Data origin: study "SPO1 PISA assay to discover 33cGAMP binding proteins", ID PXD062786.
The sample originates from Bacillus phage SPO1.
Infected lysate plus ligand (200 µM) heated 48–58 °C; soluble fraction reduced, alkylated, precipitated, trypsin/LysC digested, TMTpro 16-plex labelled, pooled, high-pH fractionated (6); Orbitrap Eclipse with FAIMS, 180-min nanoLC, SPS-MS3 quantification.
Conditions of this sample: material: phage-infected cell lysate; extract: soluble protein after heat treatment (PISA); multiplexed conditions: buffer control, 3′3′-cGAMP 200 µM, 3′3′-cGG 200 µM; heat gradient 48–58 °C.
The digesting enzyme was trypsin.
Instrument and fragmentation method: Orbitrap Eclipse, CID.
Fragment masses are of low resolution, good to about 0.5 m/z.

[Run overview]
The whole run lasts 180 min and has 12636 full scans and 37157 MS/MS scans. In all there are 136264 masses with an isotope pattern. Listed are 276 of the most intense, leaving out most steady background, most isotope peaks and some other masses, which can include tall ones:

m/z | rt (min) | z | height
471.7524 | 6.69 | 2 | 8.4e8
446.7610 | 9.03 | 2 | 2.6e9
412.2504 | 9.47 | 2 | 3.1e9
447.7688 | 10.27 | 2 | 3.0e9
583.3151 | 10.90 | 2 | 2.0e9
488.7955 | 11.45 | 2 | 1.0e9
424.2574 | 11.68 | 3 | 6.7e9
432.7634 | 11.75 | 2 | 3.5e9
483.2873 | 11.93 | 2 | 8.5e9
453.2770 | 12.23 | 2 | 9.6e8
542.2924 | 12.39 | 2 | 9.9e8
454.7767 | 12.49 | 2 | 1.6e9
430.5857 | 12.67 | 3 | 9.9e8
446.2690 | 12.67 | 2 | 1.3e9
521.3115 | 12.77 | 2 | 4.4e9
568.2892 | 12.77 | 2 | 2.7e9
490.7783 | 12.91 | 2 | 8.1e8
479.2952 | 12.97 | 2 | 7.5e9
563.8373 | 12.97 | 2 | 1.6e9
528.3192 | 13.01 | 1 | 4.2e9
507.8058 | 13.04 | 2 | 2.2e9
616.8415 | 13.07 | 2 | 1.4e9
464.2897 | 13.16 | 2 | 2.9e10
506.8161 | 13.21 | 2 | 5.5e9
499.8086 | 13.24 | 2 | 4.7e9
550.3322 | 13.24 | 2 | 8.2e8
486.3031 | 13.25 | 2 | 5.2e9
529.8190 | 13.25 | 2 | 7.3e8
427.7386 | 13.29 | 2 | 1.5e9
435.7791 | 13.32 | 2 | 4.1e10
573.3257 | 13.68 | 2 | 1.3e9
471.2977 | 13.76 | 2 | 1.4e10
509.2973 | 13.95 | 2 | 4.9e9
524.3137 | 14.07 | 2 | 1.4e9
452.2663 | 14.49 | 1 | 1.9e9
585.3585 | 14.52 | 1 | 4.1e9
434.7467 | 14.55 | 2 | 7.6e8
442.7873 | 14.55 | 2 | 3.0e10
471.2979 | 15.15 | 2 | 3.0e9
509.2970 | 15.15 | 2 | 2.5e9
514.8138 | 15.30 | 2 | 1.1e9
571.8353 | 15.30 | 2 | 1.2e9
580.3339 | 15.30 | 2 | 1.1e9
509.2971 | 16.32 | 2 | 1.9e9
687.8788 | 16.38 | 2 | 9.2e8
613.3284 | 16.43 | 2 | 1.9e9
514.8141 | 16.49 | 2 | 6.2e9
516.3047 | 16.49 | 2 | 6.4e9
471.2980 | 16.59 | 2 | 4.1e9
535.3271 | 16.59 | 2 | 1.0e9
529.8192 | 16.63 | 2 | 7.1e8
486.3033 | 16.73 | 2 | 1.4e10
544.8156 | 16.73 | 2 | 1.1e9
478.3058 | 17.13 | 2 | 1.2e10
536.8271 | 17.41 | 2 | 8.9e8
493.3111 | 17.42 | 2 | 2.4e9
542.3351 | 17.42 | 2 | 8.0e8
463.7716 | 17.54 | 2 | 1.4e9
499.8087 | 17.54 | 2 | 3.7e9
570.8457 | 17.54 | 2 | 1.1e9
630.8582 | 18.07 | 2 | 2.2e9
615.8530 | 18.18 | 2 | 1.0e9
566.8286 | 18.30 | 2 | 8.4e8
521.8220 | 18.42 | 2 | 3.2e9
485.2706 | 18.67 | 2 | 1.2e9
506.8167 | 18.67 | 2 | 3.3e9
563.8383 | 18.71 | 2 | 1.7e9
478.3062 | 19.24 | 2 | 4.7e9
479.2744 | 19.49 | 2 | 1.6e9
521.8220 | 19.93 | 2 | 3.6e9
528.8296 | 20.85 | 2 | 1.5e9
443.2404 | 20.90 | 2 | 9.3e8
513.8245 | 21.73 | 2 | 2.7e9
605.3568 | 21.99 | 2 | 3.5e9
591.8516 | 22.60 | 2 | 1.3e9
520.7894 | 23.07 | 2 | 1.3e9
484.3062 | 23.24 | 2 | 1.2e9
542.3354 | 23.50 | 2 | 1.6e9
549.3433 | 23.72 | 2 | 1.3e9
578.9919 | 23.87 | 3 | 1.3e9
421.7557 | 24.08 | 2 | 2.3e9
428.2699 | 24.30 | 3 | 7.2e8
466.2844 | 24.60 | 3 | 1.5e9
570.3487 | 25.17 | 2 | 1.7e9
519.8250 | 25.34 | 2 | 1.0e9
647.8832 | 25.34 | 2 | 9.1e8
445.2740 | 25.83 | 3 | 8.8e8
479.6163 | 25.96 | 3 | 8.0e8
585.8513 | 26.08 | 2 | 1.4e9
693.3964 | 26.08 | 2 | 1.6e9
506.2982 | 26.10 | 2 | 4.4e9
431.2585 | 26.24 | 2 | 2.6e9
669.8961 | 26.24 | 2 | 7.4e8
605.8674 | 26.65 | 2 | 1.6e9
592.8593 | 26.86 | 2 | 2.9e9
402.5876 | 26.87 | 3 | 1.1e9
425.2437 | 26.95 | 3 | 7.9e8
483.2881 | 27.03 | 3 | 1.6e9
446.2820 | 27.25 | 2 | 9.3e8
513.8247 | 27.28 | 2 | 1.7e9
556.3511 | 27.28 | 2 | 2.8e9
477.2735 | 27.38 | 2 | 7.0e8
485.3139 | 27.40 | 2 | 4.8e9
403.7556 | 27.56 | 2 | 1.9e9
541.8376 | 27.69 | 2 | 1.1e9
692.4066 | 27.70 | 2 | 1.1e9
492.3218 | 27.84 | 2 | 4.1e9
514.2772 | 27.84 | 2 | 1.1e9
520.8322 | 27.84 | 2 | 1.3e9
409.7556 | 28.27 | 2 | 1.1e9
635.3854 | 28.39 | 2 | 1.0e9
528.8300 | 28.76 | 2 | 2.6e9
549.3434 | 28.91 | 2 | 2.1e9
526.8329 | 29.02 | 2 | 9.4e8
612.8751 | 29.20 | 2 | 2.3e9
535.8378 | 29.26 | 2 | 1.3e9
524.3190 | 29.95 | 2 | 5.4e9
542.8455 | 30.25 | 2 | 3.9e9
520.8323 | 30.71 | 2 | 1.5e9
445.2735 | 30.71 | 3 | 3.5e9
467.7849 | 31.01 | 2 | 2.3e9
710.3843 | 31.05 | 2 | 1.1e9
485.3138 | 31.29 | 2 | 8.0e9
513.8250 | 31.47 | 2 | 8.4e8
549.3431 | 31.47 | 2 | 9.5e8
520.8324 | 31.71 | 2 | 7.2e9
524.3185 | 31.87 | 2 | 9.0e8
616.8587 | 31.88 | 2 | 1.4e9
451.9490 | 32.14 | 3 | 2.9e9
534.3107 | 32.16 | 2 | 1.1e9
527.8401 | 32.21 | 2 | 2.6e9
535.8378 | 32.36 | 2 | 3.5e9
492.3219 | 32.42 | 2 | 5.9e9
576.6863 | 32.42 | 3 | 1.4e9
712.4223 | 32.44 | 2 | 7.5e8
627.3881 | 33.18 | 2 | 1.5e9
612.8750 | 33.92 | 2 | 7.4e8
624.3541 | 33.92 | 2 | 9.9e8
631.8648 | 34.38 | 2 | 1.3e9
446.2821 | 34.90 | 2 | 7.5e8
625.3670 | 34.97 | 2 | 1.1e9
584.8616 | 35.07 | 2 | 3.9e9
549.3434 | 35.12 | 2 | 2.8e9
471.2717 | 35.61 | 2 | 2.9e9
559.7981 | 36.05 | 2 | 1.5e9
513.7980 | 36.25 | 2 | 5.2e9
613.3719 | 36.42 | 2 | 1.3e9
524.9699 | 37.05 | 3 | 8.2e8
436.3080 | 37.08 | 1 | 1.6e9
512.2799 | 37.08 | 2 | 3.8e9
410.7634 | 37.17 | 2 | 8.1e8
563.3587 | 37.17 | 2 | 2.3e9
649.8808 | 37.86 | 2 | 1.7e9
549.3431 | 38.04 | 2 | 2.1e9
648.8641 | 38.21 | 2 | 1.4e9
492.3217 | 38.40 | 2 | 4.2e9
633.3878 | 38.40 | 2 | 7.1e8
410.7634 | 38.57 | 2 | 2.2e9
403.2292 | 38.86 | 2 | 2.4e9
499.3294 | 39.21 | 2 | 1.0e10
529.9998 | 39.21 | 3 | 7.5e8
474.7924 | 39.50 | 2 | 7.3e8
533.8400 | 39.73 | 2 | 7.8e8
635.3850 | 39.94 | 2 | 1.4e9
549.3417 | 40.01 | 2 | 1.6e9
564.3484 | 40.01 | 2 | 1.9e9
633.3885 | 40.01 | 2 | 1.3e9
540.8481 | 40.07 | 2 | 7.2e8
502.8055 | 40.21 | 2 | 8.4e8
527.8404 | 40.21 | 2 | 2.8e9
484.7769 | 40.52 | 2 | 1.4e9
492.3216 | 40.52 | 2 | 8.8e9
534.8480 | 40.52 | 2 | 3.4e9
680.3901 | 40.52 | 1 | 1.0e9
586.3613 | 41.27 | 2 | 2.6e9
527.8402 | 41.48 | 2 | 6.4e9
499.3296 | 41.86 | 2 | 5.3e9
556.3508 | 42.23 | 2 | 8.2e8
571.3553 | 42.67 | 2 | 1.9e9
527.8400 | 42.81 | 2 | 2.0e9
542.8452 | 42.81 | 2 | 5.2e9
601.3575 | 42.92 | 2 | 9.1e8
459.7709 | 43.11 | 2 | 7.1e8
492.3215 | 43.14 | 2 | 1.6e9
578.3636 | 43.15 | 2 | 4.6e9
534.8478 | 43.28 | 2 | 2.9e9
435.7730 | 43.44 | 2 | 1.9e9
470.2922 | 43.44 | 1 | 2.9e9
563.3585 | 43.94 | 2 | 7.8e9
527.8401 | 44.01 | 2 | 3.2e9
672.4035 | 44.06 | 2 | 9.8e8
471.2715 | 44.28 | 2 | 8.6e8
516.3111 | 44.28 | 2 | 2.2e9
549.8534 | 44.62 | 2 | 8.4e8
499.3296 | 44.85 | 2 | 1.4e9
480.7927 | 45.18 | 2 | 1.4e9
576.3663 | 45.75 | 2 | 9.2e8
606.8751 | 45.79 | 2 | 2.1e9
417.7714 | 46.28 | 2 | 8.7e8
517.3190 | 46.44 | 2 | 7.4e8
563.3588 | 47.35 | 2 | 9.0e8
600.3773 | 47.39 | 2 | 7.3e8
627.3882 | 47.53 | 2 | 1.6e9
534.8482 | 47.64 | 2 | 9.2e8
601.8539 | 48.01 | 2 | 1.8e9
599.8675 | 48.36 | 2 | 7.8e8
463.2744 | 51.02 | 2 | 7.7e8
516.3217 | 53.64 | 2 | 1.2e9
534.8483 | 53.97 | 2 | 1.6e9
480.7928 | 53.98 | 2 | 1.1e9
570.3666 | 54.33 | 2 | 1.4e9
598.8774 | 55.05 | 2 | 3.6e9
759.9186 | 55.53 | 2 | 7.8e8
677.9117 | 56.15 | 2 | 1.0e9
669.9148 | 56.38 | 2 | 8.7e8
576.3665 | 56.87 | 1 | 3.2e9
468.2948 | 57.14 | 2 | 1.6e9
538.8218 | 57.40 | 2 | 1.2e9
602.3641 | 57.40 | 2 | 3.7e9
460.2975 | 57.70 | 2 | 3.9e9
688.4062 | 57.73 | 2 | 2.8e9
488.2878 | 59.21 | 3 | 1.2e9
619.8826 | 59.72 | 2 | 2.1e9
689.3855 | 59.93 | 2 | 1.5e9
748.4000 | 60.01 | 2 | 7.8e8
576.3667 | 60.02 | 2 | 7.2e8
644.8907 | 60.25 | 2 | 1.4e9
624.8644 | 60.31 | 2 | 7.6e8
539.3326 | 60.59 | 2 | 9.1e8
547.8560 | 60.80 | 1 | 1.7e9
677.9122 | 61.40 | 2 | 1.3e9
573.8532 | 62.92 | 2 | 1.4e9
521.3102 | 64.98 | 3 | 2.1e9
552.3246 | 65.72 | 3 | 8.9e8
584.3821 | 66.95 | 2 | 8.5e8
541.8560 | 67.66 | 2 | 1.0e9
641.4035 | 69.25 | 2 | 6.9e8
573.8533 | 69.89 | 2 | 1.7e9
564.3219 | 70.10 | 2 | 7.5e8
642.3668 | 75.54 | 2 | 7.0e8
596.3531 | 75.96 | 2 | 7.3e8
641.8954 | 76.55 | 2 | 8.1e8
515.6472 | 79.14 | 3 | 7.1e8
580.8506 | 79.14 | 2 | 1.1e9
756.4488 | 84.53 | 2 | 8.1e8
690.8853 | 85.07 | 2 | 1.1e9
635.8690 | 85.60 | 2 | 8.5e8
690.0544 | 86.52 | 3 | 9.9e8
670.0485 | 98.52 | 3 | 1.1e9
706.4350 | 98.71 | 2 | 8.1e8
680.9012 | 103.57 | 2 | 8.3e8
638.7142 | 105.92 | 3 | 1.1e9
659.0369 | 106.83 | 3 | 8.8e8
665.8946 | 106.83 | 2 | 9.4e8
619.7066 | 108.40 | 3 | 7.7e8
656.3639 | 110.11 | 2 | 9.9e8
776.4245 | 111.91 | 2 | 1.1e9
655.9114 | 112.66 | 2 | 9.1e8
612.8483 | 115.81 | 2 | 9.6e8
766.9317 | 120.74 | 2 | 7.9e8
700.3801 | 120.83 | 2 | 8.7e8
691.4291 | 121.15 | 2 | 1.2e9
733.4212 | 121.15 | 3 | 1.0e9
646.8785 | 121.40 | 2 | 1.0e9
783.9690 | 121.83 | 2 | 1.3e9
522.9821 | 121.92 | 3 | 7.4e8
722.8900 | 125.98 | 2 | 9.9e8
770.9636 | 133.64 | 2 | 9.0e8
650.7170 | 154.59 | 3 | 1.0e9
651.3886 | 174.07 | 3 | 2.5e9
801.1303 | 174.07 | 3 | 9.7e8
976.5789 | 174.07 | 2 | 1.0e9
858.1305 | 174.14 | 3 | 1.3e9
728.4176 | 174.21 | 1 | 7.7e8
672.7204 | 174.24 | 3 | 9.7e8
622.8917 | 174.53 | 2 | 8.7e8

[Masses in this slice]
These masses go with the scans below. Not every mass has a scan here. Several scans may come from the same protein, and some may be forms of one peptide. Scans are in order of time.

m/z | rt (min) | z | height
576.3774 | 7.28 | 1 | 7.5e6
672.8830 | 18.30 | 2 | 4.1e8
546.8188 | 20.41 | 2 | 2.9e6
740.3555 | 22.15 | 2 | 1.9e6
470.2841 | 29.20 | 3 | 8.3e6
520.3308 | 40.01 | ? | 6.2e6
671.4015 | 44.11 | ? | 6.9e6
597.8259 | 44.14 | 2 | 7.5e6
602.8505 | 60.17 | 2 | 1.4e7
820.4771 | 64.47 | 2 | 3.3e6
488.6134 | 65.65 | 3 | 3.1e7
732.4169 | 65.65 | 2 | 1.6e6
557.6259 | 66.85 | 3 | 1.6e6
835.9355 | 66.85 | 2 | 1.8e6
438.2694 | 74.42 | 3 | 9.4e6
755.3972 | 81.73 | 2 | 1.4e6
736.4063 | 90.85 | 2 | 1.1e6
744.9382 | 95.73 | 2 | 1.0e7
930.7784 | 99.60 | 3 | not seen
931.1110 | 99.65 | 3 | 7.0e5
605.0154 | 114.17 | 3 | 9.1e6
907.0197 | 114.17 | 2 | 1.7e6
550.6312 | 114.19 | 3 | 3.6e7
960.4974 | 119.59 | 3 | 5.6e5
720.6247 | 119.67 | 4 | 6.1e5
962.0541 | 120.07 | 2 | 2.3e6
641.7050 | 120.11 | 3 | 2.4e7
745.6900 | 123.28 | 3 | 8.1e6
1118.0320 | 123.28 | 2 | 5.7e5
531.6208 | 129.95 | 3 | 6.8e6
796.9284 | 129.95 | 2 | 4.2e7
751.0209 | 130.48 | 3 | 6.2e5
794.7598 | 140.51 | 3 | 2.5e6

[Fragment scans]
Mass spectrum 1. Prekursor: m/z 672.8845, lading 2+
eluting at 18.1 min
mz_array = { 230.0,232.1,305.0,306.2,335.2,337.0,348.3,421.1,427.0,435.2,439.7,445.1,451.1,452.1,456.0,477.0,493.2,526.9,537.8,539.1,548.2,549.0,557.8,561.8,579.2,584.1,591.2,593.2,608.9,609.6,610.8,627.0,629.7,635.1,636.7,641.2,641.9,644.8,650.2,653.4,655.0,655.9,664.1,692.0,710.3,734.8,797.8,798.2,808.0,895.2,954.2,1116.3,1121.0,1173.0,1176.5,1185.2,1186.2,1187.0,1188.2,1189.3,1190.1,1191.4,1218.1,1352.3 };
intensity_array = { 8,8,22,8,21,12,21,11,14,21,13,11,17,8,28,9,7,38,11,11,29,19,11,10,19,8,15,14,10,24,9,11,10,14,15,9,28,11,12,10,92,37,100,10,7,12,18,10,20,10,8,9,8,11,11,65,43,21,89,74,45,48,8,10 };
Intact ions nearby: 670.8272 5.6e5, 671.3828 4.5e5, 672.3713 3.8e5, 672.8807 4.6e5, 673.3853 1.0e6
Labelled peaks: y1 at 451.1; y3 at 609.6; y4 at 710.3; b2 at 548.2; precursor-H2O++ at 664.1
Proposed peptides:
1. (tmtpro)-NESTASK(tmtpro) (prob. 35%)

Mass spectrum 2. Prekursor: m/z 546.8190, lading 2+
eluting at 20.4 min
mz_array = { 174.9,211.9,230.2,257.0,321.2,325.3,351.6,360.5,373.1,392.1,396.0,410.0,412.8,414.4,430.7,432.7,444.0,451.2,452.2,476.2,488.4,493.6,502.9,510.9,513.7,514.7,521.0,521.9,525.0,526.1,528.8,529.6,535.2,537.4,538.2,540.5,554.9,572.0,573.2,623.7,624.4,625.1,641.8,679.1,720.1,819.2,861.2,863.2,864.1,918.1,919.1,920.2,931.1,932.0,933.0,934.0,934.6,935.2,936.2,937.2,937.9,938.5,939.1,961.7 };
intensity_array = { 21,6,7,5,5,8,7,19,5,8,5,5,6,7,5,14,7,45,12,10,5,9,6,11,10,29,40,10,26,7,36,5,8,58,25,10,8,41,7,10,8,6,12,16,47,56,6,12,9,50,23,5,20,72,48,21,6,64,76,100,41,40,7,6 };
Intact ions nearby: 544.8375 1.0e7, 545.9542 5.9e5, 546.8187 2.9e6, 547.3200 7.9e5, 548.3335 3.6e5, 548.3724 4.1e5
Labelled peaks: y1 at 174.9; y3 at 373.1; y4 at 444.0; y5 at 572.0; b1 at 392.1; b2 at 521.0; b4 at 720.1; b5 at 819.2; b6 at 918.1; y2-NH3 at 257.0; b2-H2O at 502.9; precursor-H2O++ at 537.4; b2 isotope at 521.9; y5 isotope at 573.2; b6 isotope at 919.1
Proposed peptides:
1. (tmtpro)-SEQAVVR (prob. 98%)

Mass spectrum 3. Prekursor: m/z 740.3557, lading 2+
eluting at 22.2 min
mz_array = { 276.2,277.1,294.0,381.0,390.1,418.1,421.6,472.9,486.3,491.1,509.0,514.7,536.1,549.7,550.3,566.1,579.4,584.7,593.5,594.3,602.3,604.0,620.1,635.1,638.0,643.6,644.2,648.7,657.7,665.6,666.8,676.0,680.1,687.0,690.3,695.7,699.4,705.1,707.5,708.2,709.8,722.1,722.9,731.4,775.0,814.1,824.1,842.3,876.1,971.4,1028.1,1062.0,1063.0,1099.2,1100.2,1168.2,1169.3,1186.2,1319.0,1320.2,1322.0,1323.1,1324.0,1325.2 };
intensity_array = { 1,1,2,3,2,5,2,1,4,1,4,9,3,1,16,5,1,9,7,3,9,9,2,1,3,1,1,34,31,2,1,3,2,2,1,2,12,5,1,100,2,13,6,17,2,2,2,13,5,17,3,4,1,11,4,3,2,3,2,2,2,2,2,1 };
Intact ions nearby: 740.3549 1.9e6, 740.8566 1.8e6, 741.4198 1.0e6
Labelled peaks: y3 at 381.0; y5 at 509.0; y6 at 638.0; y7 at 775.0; y8 at 876.1; y10 at 1062.0; b1 at 418.1; b3 at 604.0; b4 at 705.1; b5 at 842.3; b6 at 971.4; b7 at 1028.1; b7++ at 514.7; b8 at 1099.2; b8++ at 550.3; b10++ at 657.7; b9-H2O at 1168.2; b9-H2O++ at 584.7; b10-H2O++ at 648.7; a1 at 390.1; precursor-H2O++ at 731.4; y10 isotope at 1063.0; b8 isotope at 1100.2; b9-H2O isotope at 1169.3
Proposed peptides:
1. (tmtpro)-IGETHEGASQM(ox) (prob. 99%)

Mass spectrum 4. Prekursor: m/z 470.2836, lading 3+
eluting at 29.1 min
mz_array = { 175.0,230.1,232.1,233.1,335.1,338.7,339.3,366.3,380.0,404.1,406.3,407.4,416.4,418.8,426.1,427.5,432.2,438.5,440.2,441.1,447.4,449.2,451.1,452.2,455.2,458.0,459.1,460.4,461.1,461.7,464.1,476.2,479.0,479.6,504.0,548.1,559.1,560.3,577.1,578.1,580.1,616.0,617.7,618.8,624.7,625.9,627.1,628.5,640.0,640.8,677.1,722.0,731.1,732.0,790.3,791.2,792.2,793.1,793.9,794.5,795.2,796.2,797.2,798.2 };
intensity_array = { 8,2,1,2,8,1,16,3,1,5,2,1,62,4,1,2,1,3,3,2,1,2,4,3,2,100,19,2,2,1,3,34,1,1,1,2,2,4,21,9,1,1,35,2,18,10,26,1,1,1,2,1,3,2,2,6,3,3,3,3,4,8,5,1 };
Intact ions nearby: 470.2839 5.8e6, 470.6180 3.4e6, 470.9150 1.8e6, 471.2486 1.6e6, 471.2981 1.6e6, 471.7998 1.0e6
Labelled peaks: y1 at 175.0; y4 at 458.0; b1 at 404.1; b2++ at 418.8; b3++ at 476.2; b5++ at 560.3; b6++ at 617.7; y4 isotope at 459.1
Proposed peptides:
1. (tmtpro)-VK(tmtpro)DPADR (prob. 45%)

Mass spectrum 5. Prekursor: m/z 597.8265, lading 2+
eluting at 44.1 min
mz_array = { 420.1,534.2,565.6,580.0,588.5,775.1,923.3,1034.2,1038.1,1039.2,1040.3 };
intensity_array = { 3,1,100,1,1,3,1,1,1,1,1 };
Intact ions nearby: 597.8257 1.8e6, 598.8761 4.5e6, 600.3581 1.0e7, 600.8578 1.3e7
Labelled peaks: y7 at 775.1; b1 at 420.1; b6 at 923.3
Proposed peptides:
1. (tmtpro)-DM(ox)VSGLPR (prob. 90%)

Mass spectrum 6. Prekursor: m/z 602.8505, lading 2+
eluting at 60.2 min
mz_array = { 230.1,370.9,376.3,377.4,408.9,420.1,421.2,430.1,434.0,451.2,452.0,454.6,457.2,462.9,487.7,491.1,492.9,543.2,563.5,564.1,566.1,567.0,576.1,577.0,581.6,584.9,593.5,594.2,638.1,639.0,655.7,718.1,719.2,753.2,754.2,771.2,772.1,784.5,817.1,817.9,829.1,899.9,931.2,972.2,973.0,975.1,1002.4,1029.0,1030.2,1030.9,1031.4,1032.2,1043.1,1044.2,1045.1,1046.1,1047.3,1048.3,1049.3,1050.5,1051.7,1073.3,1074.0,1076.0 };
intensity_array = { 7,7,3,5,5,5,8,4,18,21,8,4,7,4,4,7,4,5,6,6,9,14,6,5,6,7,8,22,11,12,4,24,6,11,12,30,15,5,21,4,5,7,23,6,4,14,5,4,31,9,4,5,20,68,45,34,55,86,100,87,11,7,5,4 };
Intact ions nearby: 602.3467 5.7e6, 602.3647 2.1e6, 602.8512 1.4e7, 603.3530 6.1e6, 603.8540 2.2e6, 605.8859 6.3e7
Labelled peaks: y7 at 771.2; b1 at 434.0; b2 at 491.1; b4 at 718.1; b5 at 817.1; b6 at 931.2; b7 at 1030.2; y3-NH3 at 370.9; y7-H2O at 753.2; y7-NH3 at 754.2; a2 at 462.9; a3 at 576.1; a7 at 1002.4; precursor-H2O++ at 593.5; b4 isotope at 719.2; y7 isotope at 772.1
Proposed peptides:
1. (tmtpro)-EGLNVNVR (prob. 90%)

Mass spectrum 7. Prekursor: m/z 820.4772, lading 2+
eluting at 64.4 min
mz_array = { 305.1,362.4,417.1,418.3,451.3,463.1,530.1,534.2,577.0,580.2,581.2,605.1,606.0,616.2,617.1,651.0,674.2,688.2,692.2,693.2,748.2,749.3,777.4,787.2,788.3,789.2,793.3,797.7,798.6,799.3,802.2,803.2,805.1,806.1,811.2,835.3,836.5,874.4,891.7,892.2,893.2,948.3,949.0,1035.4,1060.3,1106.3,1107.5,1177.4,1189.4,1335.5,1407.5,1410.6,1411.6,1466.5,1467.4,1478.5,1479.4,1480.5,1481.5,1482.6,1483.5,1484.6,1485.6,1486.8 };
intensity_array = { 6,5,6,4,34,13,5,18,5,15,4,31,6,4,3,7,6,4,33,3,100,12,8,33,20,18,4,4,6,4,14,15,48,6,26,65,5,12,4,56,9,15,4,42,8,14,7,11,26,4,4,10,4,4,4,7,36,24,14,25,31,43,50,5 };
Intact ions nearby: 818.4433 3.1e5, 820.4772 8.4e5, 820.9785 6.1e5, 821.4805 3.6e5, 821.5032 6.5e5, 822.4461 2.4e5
Labelled peaks: y1 at 451.3; y2 at 580.2; y3 at 651.0; y4 at 748.2; y5 at 835.3; y6 at 948.3; y7 at 1035.4; y8 at 1106.3; y9 at 1177.4; b2 at 463.1; b3 at 534.2; b4 at 605.1; b5 at 692.2; b6 at 805.1; b7 at 892.2; b9 at 1060.3; b10 at 1189.4; b5-H2O at 674.2; b6-H2O at 787.2; b7-H2O at 874.4; a4 at 577.0; precursor-H2O++ at 811.2; y2 isotope at 581.2; b4 isotope at 606.0; b5 isotope at 693.2; y4 isotope at 749.3; b6-H2O isotope at 788.3; b6 isotope at 806.1; b7 isotope at 893.2; y8 isotope at 1107.5
Proposed peptides:
1. (tmtpro)-GTAASISPAEK(tmtpro) (prob. 99%)

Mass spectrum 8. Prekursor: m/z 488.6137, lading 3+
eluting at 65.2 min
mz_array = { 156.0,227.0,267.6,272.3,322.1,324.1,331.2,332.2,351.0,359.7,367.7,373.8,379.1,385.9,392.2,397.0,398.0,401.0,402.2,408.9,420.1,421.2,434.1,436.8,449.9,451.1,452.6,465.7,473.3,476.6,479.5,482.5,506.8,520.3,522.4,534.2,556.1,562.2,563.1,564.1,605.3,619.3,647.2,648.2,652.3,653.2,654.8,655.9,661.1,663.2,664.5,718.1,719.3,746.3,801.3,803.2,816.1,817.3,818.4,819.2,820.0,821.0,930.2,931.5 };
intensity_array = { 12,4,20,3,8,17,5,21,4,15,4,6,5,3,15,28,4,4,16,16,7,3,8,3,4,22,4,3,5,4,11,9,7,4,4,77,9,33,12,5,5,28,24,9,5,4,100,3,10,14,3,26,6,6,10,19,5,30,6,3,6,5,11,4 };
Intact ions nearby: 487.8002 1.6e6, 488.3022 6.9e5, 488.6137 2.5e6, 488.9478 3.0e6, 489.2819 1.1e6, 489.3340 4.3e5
Labelled peaks: y1 at 156.0; y2 at 227.0; y4 at 397.0; y5++ at 267.6; y6 at 647.2; y6++ at 324.1; y7 at 746.3; y7++ at 373.8; y8 at 803.2; y8++ at 402.2; b1 at 434.1; b2 at 562.2; b3 at 661.1; b4 at 718.1; b4++ at 359.7; b5 at 817.3; b5++ at 408.9; b6 at 930.2; b6++ at 465.7; b9++ at 619.3; b10++ at 654.8; y4-H2O at 379.1; precursor-H2O+++ at 482.5; y4 isotope at 398.0; b2 isotope at 563.1; y6 isotope at 648.2; b4 isotope at 719.3; b5 isotope at 818.4
Proposed peptides:
1. (tmtpro)-EQVGVIHGIAH (prob. 99%)

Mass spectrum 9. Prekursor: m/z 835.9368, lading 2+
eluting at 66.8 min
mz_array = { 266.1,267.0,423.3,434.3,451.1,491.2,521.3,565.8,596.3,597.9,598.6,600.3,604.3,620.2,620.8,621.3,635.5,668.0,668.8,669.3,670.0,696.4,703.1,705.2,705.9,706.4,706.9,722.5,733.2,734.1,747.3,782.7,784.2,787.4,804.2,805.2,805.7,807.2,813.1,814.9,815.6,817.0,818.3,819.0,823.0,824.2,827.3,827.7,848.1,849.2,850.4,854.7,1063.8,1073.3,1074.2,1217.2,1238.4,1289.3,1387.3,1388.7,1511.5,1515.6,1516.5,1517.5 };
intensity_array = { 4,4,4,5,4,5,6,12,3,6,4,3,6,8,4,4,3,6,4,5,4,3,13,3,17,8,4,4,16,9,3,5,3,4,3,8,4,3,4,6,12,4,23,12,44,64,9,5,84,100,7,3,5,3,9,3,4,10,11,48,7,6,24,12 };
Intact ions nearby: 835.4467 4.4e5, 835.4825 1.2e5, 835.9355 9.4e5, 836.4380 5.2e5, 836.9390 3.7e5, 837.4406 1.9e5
Labelled peaks: y6 at 597.9; y8 at 823.0; b3 at 620.2; b4 at 733.2; b5 at 848.1; b7 at 1073.3; b9 at 1217.2; b11 at 1387.3; b12 at 1515.6; y8-H2O at 805.2; a4 at 705.2; b4 isotope at 734.1
Proposed peptides:
1. (tmtpro)-ESVLDPQGSAVQH (prob. 99%)

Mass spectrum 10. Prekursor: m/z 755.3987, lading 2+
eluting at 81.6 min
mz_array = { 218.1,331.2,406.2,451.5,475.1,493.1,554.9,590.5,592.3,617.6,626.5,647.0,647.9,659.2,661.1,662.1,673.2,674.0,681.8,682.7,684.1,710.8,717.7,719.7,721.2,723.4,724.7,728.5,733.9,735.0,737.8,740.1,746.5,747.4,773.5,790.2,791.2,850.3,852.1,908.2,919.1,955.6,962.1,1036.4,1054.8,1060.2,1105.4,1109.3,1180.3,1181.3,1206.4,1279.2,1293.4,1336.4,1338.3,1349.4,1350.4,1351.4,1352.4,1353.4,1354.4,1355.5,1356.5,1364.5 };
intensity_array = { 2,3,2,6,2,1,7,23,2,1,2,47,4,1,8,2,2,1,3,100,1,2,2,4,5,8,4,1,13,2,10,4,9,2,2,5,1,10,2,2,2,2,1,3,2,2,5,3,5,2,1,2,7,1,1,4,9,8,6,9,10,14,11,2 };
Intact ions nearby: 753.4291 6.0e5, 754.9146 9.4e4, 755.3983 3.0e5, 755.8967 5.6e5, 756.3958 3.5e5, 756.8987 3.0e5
Labelled peaks: none
Proposed peptides: none found

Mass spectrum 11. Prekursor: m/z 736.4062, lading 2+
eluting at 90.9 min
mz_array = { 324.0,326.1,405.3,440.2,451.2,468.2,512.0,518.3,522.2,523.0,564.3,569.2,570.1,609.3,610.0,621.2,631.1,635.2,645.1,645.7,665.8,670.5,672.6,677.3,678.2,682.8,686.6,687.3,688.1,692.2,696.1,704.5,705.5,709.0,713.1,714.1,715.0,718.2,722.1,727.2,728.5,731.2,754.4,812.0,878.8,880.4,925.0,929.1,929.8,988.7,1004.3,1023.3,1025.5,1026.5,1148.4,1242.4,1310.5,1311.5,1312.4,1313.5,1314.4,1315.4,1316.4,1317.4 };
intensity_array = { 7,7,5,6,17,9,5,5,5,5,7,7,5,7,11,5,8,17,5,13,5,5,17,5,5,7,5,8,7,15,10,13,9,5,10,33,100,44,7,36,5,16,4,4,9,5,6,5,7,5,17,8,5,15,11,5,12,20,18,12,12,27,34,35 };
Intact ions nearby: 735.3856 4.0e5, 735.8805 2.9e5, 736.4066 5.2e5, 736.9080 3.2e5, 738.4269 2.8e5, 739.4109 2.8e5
Labelled peaks: y7 at 731.2; y10 at 1004.3; b1 at 468.2; b2 at 569.2; b7 at 1026.5; a1 at 440.2; a4 or y7-H2O at 713.1; precursor-H2O++ at 727.2
Proposed peptides:
1. (tmtpro)-YTGDALTGTLR (prob. 90%)

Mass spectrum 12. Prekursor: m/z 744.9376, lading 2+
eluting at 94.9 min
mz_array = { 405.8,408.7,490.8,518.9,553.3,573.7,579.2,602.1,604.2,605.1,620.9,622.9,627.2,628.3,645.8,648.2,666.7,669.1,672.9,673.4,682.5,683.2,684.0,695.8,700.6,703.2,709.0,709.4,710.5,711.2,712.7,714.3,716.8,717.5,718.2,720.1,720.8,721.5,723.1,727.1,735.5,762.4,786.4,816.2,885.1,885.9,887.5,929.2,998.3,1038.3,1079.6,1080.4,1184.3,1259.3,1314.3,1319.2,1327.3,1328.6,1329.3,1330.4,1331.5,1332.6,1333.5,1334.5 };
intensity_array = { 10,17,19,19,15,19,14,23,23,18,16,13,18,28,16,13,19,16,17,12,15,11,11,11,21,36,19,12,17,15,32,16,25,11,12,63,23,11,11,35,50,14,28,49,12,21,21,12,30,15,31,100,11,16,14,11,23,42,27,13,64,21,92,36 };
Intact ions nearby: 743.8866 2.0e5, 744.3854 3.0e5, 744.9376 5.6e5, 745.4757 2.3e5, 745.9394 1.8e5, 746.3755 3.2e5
Labelled peaks: y6 at 602.1; y7 at 673.4; y8 at 786.4; y10 at 998.3; b3 at 604.2; b4 at 703.2; b5 at 816.2; b6 at 887.5; precursor-H2O++ at 735.5
Proposed peptides:
1. (tmtpro)-GEIVIAGPSVSR (prob. 99%)

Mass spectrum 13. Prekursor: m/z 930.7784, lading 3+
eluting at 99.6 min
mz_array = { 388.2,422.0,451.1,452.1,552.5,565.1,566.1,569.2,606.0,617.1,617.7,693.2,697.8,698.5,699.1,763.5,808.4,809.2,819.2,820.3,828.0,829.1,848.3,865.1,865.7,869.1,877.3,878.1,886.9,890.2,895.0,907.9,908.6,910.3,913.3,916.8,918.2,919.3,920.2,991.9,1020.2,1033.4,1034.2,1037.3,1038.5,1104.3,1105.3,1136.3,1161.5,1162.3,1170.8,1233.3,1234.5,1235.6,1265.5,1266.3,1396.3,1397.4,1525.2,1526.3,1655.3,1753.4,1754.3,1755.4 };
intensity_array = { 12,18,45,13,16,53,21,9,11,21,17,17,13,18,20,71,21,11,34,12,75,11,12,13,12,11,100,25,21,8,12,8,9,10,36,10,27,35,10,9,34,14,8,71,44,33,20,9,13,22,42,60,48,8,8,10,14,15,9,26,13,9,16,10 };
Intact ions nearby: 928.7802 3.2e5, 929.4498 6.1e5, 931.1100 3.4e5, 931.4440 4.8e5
Labelled peaks: y1 at 451.1; y2 at 565.1; y3 at 693.2; y4 at 808.4; y6 at 1037.3; y7 at 1136.3; y8 at 1265.5; y9++ at 697.8; b3 at 606.0; b5 at 819.2; b6 at 918.2; b7 at 1033.4; b8 at 1104.3; b9 at 1233.3; b9++ at 617.1; b10++ at 699.1; b11++ at 763.5; b12++ at 828.0; b13++ at 877.3; b15++ at 991.9; b18++ at 1170.8; b18-H2O++ at 1161.5; y1 isotope at 452.1; y2 isotope at 566.1; y4 isotope at 809.2; b5 isotope at 820.3; y6 isotope at 1038.5; b8 isotope at 1105.3; b9 isotope at 1234.5
Proposed peptides:
1. (tmtpro)-ADDNVVDAEYEEVNDDQNK(tmtpro) (prob. 99%)

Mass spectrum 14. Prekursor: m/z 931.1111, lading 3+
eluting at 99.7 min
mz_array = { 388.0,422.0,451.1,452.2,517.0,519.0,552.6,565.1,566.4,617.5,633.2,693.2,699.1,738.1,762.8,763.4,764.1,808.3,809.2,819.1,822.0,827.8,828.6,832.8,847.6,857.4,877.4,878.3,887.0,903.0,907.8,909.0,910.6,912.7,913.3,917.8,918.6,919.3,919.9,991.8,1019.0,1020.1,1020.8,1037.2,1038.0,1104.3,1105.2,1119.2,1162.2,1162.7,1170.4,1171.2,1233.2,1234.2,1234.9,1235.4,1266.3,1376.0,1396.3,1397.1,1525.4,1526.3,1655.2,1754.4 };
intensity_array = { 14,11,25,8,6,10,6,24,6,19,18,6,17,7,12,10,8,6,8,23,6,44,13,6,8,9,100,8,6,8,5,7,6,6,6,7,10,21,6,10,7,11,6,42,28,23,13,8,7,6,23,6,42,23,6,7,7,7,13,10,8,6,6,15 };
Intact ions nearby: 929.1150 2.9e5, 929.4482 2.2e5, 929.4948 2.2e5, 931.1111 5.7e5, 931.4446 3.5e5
Labelled peaks: y1 at 451.1; y2 at 565.1; y3 at 693.2; y4 at 808.3; y6 at 1037.2; y6++ at 519.0; y8++ at 633.2; b5 at 819.1; b8 at 1104.3; b9 at 1233.2; b9++ at 617.5; b10 at 1396.3; b10++ at 699.1; b11 at 1525.4; b11++ at 763.4; b12++ at 827.8; b13++ at 877.4; b15++ at 991.8; b18++ at 1170.4; y1 isotope at 452.2; b8 isotope at 1105.2; b9 isotope at 1234.2; b10 isotope at 1397.1; b11 isotope at 1526.3
Proposed peptides:
1. (tmtpro)-ADDNVVDAEYEEVNDDQNK(tmtpro) with an M+1 precursor (prob. 99%)

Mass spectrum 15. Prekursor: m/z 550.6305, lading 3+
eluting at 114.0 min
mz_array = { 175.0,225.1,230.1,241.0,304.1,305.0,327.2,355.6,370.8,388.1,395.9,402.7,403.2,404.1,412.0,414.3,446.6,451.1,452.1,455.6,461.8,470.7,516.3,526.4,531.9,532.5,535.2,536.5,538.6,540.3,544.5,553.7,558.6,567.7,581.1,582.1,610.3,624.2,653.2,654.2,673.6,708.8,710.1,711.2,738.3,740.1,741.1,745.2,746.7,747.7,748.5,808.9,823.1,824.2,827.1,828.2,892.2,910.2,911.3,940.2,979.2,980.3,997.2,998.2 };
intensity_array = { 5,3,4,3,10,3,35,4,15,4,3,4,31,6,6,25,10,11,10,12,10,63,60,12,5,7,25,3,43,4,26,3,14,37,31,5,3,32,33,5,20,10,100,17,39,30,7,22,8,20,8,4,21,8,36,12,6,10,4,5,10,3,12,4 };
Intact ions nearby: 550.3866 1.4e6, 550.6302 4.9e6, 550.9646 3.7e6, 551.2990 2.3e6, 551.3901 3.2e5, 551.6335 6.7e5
Labelled peaks: y1 at 175.0; y2 at 304.1; y3 at 403.2; y4 at 516.3; y5 at 653.2; y5++ at 327.2; y6 at 740.1; y6++ at 370.8; y7 at 827.1; y7++ at 414.3; y8 at 940.2; y8++ at 470.7; y9++ at 535.2; b2 at 581.1; b3 at 710.1; b4 at 823.1; b5 at 910.2; b5++ at 455.6; b6 at 997.2; b7++ at 567.7; b8++ at 624.2; b9++ at 673.6; b10++ at 738.3; y8-H2O++ at 461.8; b5-H2O at 892.2; b5-H2O++ at 446.6; b6-H2O at 979.2; b7-H2O++ at 558.6; precursor-H2O+++ at 544.5; y3 isotope at 404.1; b2 isotope at 582.1; y5 isotope at 654.2; b3 isotope at 711.2; y6 isotope at 741.1; b4 isotope at 824.2; y7 isotope at 828.2; b5 isotope at 911.3; b6-H2O isotope at 980.3; b6 isotope at 998.2
Proposed peptides:
1. (tmtpro)-FEELSSHLVER (prob. 99%)

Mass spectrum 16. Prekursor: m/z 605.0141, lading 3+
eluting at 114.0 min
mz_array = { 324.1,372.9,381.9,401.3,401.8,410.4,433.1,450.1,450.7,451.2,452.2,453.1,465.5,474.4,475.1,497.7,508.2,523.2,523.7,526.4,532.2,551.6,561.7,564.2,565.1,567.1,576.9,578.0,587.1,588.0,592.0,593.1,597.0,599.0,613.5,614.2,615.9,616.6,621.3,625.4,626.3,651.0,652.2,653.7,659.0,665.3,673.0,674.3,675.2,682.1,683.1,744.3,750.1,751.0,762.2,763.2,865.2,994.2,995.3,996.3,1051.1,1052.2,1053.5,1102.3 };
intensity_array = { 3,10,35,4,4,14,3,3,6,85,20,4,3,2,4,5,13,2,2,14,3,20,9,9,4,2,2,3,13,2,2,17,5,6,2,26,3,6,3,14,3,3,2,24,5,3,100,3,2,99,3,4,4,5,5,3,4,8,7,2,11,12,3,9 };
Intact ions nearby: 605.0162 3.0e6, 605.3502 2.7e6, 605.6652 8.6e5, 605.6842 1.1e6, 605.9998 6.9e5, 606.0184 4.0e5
Labelled peaks: y1 at 451.2; y2 at 564.2; y3 at 665.3; y4 at 762.2; y4++ at 381.9; y5++ at 410.4; y7++ at 532.2; b5 at 865.2; b6 at 994.2; b6++ at 497.7; b7 at 1051.1; b7++ at 526.4; b9++ at 625.4; b10++ at 682.1; y4-H2O at 744.3; b10-H2O++ at 673.0; y1 isotope at 452.2; y2 isotope at 565.1; y4 isotope at 763.2; b6 isotope at 995.3
Proposed peptides:
1. (tmtpro)-QAFVDEGPTLK(tmtpro) (prob. 99%)

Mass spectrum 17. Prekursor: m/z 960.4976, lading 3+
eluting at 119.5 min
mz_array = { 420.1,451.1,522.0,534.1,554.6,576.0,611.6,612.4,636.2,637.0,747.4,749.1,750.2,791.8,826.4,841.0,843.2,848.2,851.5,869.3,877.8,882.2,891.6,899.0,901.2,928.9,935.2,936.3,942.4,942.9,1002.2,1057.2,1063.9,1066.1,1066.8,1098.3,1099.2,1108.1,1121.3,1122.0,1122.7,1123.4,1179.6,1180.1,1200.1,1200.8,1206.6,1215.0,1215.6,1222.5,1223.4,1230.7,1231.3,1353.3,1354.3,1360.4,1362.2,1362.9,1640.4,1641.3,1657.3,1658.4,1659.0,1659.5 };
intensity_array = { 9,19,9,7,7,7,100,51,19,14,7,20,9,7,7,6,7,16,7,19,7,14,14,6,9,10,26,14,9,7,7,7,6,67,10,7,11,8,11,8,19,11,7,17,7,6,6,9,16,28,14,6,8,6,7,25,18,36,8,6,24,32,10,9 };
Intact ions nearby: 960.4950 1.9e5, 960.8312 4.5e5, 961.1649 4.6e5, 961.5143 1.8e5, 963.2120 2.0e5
Labelled peaks: y1 at 451.1; y2 at 522.0; y3 at 636.2; y6 at 935.2; y7 at 1098.3; b1 at 420.1; b2 at 576.0; b5 at 843.2; b8 at 1222.5; b8++ at 611.6; b13++ at 891.6; b16++ at 1066.1; b17++ at 1122.7; b18++ at 1179.6; b19++ at 1215.0; y11-H2O++ at 791.8; y13-H2O++ at 877.8; b13-H2O++ at 882.2; y6 isotope at 936.3; b8 isotope at 1223.4
Proposed peptides:
1. (tmtpro)-DRPAVTYN(deam)GQSWTYGELNAK(tmtpro) (prob. 85%)

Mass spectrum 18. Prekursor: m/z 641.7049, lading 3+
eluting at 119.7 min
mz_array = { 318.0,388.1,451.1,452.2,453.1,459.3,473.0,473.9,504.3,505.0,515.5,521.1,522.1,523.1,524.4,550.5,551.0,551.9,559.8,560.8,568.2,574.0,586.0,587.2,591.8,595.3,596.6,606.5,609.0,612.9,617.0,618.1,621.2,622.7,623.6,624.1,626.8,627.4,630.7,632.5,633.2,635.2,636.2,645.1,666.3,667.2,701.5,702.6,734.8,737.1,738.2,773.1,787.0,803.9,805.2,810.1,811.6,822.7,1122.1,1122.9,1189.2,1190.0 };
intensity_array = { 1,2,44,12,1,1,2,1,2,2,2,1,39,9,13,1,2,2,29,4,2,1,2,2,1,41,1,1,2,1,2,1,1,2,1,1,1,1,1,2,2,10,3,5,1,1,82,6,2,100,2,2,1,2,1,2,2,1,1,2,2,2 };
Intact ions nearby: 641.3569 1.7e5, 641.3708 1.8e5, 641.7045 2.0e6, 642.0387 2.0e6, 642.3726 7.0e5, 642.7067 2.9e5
Labelled peaks: y1 at 451.1; y2 at 522.1; y3 at 635.2; b7++ at 524.4; b8++ at 559.8; b9++ at 595.3; b10++ at 645.1; b11++ at 701.5; b12++ at 737.1; b9-H2O++ at 586.0; y1 isotope at 452.2; y2 isotope at 523.1; y3 isotope at 636.2
Proposed peptides:
1. (tmtpro)-GLVDDNEAAVIAK(tmtpro) (prob. 99%)

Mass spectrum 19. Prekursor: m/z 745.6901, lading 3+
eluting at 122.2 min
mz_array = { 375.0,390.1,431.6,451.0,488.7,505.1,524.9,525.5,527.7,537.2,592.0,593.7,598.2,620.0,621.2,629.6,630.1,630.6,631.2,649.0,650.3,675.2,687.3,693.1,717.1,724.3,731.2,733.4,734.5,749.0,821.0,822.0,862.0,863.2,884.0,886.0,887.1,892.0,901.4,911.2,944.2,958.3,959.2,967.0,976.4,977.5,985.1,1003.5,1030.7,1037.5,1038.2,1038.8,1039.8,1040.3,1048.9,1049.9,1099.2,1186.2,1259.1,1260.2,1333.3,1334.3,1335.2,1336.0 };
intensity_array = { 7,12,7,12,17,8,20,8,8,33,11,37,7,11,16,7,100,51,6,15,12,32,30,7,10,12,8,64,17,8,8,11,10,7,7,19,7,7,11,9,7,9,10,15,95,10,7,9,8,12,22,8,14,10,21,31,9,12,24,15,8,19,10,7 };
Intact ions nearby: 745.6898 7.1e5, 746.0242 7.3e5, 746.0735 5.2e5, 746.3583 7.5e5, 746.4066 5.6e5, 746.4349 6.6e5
Labelled peaks: y4 at 390.1; y6 at 592.0; y8 at 886.0; y9 at 1048.9; y9++ at 524.9; y11 at 1259.1; y11++ at 630.1; y12++ at 687.3; b3 at 620.0; b4 at 749.0; b4++ at 375.0; b5 at 862.0; b5++ at 431.6; b6 at 976.4; b7++ at 537.2; b8 at 1186.2; b8++ at 593.7; b9++ at 675.2; b11++ at 822.0; b14++ at 967.0; b16++ at 1030.7; y11-H2O++ at 621.2; b4-H2O at 731.2; b6-NH3 at 959.2; y8 isotope at 887.1; b6 isotope at 977.5; y11 isotope at 1260.2
Proposed peptides:
1. (tmtpro)-SLDELNPIYM(ox)M(ox)SDSGAR (prob. 99%)

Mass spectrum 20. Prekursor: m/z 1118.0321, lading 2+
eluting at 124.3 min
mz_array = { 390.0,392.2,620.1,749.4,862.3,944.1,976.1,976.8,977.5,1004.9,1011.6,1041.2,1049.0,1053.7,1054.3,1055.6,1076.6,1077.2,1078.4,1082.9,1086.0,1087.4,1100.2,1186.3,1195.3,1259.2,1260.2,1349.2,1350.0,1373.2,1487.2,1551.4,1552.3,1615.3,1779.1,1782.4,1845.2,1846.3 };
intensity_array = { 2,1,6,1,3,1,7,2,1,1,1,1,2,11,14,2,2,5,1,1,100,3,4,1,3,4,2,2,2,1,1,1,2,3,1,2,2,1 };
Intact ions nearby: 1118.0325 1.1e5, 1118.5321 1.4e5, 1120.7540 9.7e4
Same neutral mass as scan 19, in a different charge state, but 2 min later. Recurring here: that scan's b3, b5, b6, b8 and y11.
Labelled peaks: y11 at 1259.2; y14 at 1615.3; b3 at 620.1; b5 at 862.3; b6 at 976.1; b8 at 1186.3; y11 isotope at 1260.2
Proposed peptides:
1. (tmtpro)-SLDELNPIYM(ox)M(ox)SDSGAR (prob. 90%)

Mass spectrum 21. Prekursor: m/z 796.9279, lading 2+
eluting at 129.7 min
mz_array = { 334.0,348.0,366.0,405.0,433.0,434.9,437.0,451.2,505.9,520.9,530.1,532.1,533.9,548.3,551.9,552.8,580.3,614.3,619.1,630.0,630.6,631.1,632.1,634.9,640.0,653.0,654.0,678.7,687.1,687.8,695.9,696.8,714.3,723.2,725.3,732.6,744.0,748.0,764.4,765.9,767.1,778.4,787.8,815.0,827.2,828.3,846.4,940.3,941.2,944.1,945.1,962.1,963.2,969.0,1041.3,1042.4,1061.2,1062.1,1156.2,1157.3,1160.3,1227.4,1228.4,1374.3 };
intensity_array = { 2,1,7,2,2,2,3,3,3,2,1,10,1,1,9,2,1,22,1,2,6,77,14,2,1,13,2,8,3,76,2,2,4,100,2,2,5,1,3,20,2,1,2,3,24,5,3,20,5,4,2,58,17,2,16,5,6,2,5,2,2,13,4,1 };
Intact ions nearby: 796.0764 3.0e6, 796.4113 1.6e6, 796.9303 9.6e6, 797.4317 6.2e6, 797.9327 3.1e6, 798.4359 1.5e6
Labelled peaks: y3 at 366.0; y4 at 437.0; y5 at 551.9; y6 at 653.0; y7 at 765.9; y9 at 962.1; y10 at 1061.2; y11 at 1160.3; b1 at 433.0; b2 at 532.1; b3 at 631.1; b5 at 827.2; b6 at 940.3; b7 at 1041.3; b9 at 1227.4; y9-H2O at 944.1; y5 isotope at 552.8; b3 isotope at 632.1; y6 isotope at 654.0; b5 isotope at 828.3; b6 isotope at 941.2; y9-H2O isotope at 945.1; y9 isotope at 963.2; b7 isotope at 1042.4; y10 isotope at 1062.1; b9 isotope at 1228.4
Proposed peptides:
1. (tmtpro)-QVVPVLTDAM(ox)AE (prob. 99%)

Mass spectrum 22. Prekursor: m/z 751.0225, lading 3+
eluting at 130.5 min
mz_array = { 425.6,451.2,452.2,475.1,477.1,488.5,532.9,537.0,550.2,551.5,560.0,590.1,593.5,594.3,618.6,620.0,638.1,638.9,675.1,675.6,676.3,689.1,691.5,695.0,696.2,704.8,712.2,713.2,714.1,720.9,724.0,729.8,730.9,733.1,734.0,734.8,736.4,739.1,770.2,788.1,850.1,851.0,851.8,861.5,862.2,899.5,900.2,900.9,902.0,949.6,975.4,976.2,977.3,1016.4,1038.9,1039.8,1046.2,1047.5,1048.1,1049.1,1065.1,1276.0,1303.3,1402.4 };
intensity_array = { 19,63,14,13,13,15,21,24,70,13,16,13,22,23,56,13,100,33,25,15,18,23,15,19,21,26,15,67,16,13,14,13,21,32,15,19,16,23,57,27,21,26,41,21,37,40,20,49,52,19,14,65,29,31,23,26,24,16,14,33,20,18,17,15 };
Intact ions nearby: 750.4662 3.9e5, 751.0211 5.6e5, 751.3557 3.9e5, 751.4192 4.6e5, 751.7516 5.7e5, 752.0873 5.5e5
Labelled peaks: y7 at 739.1; y8 at 902.0; y8++ at 451.2; y9 at 1065.1; y9++ at 532.9; y11++ at 638.1; y12++ at 695.0; b3 at 620.0; b5 at 862.2; b6 at 976.2; b8++ at 593.5; b9++ at 675.1; b16++ at 1038.9; a2 at 477.1; b6 isotope at 977.3
Proposed peptides:
1. (tmtpro)-SLDELNPIYM(diox)M(ox)SDSGAR (prob. 40%)

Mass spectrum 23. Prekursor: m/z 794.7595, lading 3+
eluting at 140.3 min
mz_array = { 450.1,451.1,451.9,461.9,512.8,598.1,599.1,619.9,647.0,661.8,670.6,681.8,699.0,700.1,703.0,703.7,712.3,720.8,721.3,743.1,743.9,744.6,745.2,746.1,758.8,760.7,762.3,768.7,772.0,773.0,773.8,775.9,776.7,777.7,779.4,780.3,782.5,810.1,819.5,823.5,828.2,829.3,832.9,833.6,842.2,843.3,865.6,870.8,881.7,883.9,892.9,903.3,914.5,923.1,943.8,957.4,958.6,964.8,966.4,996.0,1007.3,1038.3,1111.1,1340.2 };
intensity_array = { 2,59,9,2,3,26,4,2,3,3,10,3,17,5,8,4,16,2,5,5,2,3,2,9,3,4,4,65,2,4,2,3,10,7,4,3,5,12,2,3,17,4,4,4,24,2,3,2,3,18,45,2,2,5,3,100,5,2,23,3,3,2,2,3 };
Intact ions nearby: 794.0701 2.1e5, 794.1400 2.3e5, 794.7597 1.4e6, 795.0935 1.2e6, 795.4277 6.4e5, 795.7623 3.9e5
Labelled peaks: y1 at 451.1; y2 at 598.1; y3 at 699.0; y4 at 828.2; b4 at 746.1; b9++ at 670.6; b10++ at 721.3; b12++ at 842.2; b13++ at 892.9; b14++ at 966.4; b10-H2O++ at 712.3; b11-H2O++ at 768.7; b13-H2O++ at 883.9; b14-H2O++ at 957.4; y1 isotope at 451.9; y2 isotope at 599.1; y3 isotope at 700.1; y4 isotope at 829.3
Proposed peptides:
1. (tmtpro)-NEVVSYDQTTLETFK(tmtpro) (prob. 99%)

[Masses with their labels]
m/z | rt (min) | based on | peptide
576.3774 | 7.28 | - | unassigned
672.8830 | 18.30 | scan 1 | (tmtpro)-NESTASK(tmtpro) (only a guess)
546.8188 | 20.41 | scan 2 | (tmtpro)-SEQAVVR
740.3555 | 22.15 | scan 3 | (tmtpro)-IGETHEGASQM(ox)
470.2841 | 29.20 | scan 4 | (tmtpro)-VK(tmtpro)DPADR (only a guess)
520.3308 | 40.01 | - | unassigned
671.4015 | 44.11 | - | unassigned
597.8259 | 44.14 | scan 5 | (tmtpro)-DM(ox)VSGLPR
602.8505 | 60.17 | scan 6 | (tmtpro)-EGLNVNVR
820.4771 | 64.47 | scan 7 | (tmtpro)-GTAASISPAEK(tmtpro)
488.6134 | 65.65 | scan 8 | (tmtpro)-EQVGVIHGIAH
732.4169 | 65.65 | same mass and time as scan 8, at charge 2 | (tmtpro)-EQVGVIHGIAH
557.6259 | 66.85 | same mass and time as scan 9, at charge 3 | (tmtpro)-ESVLDPQGSAVQH
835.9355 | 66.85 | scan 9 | (tmtpro)-ESVLDPQGSAVQH
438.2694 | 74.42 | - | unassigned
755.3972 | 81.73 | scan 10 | unassigned
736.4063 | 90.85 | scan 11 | (tmtpro)-YTGDALTGTLR
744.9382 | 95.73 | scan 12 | (tmtpro)-GEIVIAGPSVSR
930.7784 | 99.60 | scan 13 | (tmtpro)-ADDNVVDAEYEEVNDDQNK(tmtpro)
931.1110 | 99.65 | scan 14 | (tmtpro)-ADDNVVDAEYEEVNDDQNK(tmtpro) with an M+1 precursor
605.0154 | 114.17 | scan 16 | (tmtpro)-QAFVDEGPTLK(tmtpro)
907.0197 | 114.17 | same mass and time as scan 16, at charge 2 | (tmtpro)-QAFVDEGPTLK(tmtpro)
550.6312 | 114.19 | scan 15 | (tmtpro)-FEELSSHLVER
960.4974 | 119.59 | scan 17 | (tmtpro)-DRPAVTYN(deam)GQSWTYGELNAK(tmtpro)
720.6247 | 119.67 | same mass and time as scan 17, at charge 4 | (tmtpro)-DRPAVTYN(deam)GQSWTYGELNAK(tmtpro)
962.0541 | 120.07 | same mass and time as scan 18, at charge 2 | (tmtpro)-GLVDDNEAAVIAK(tmtpro)
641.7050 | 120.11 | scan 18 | (tmtpro)-GLVDDNEAAVIAK(tmtpro)
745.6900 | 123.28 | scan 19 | (tmtpro)-SLDELNPIYM(ox)M(ox)SDSGAR
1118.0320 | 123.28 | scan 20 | (tmtpro)-SLDELNPIYM(ox)M(ox)SDSGAR
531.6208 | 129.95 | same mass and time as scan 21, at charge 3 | (tmtpro)-QVVPVLTDAM(ox)AE
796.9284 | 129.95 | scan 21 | (tmtpro)-QVVPVLTDAM(ox)AE
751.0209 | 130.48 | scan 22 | (tmtpro)-SLDELNPIYM(diox)M(ox)SDSGAR (only a guess)
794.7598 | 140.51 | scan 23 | (tmtpro)-NEVVSYDQTTLETFK(tmtpro)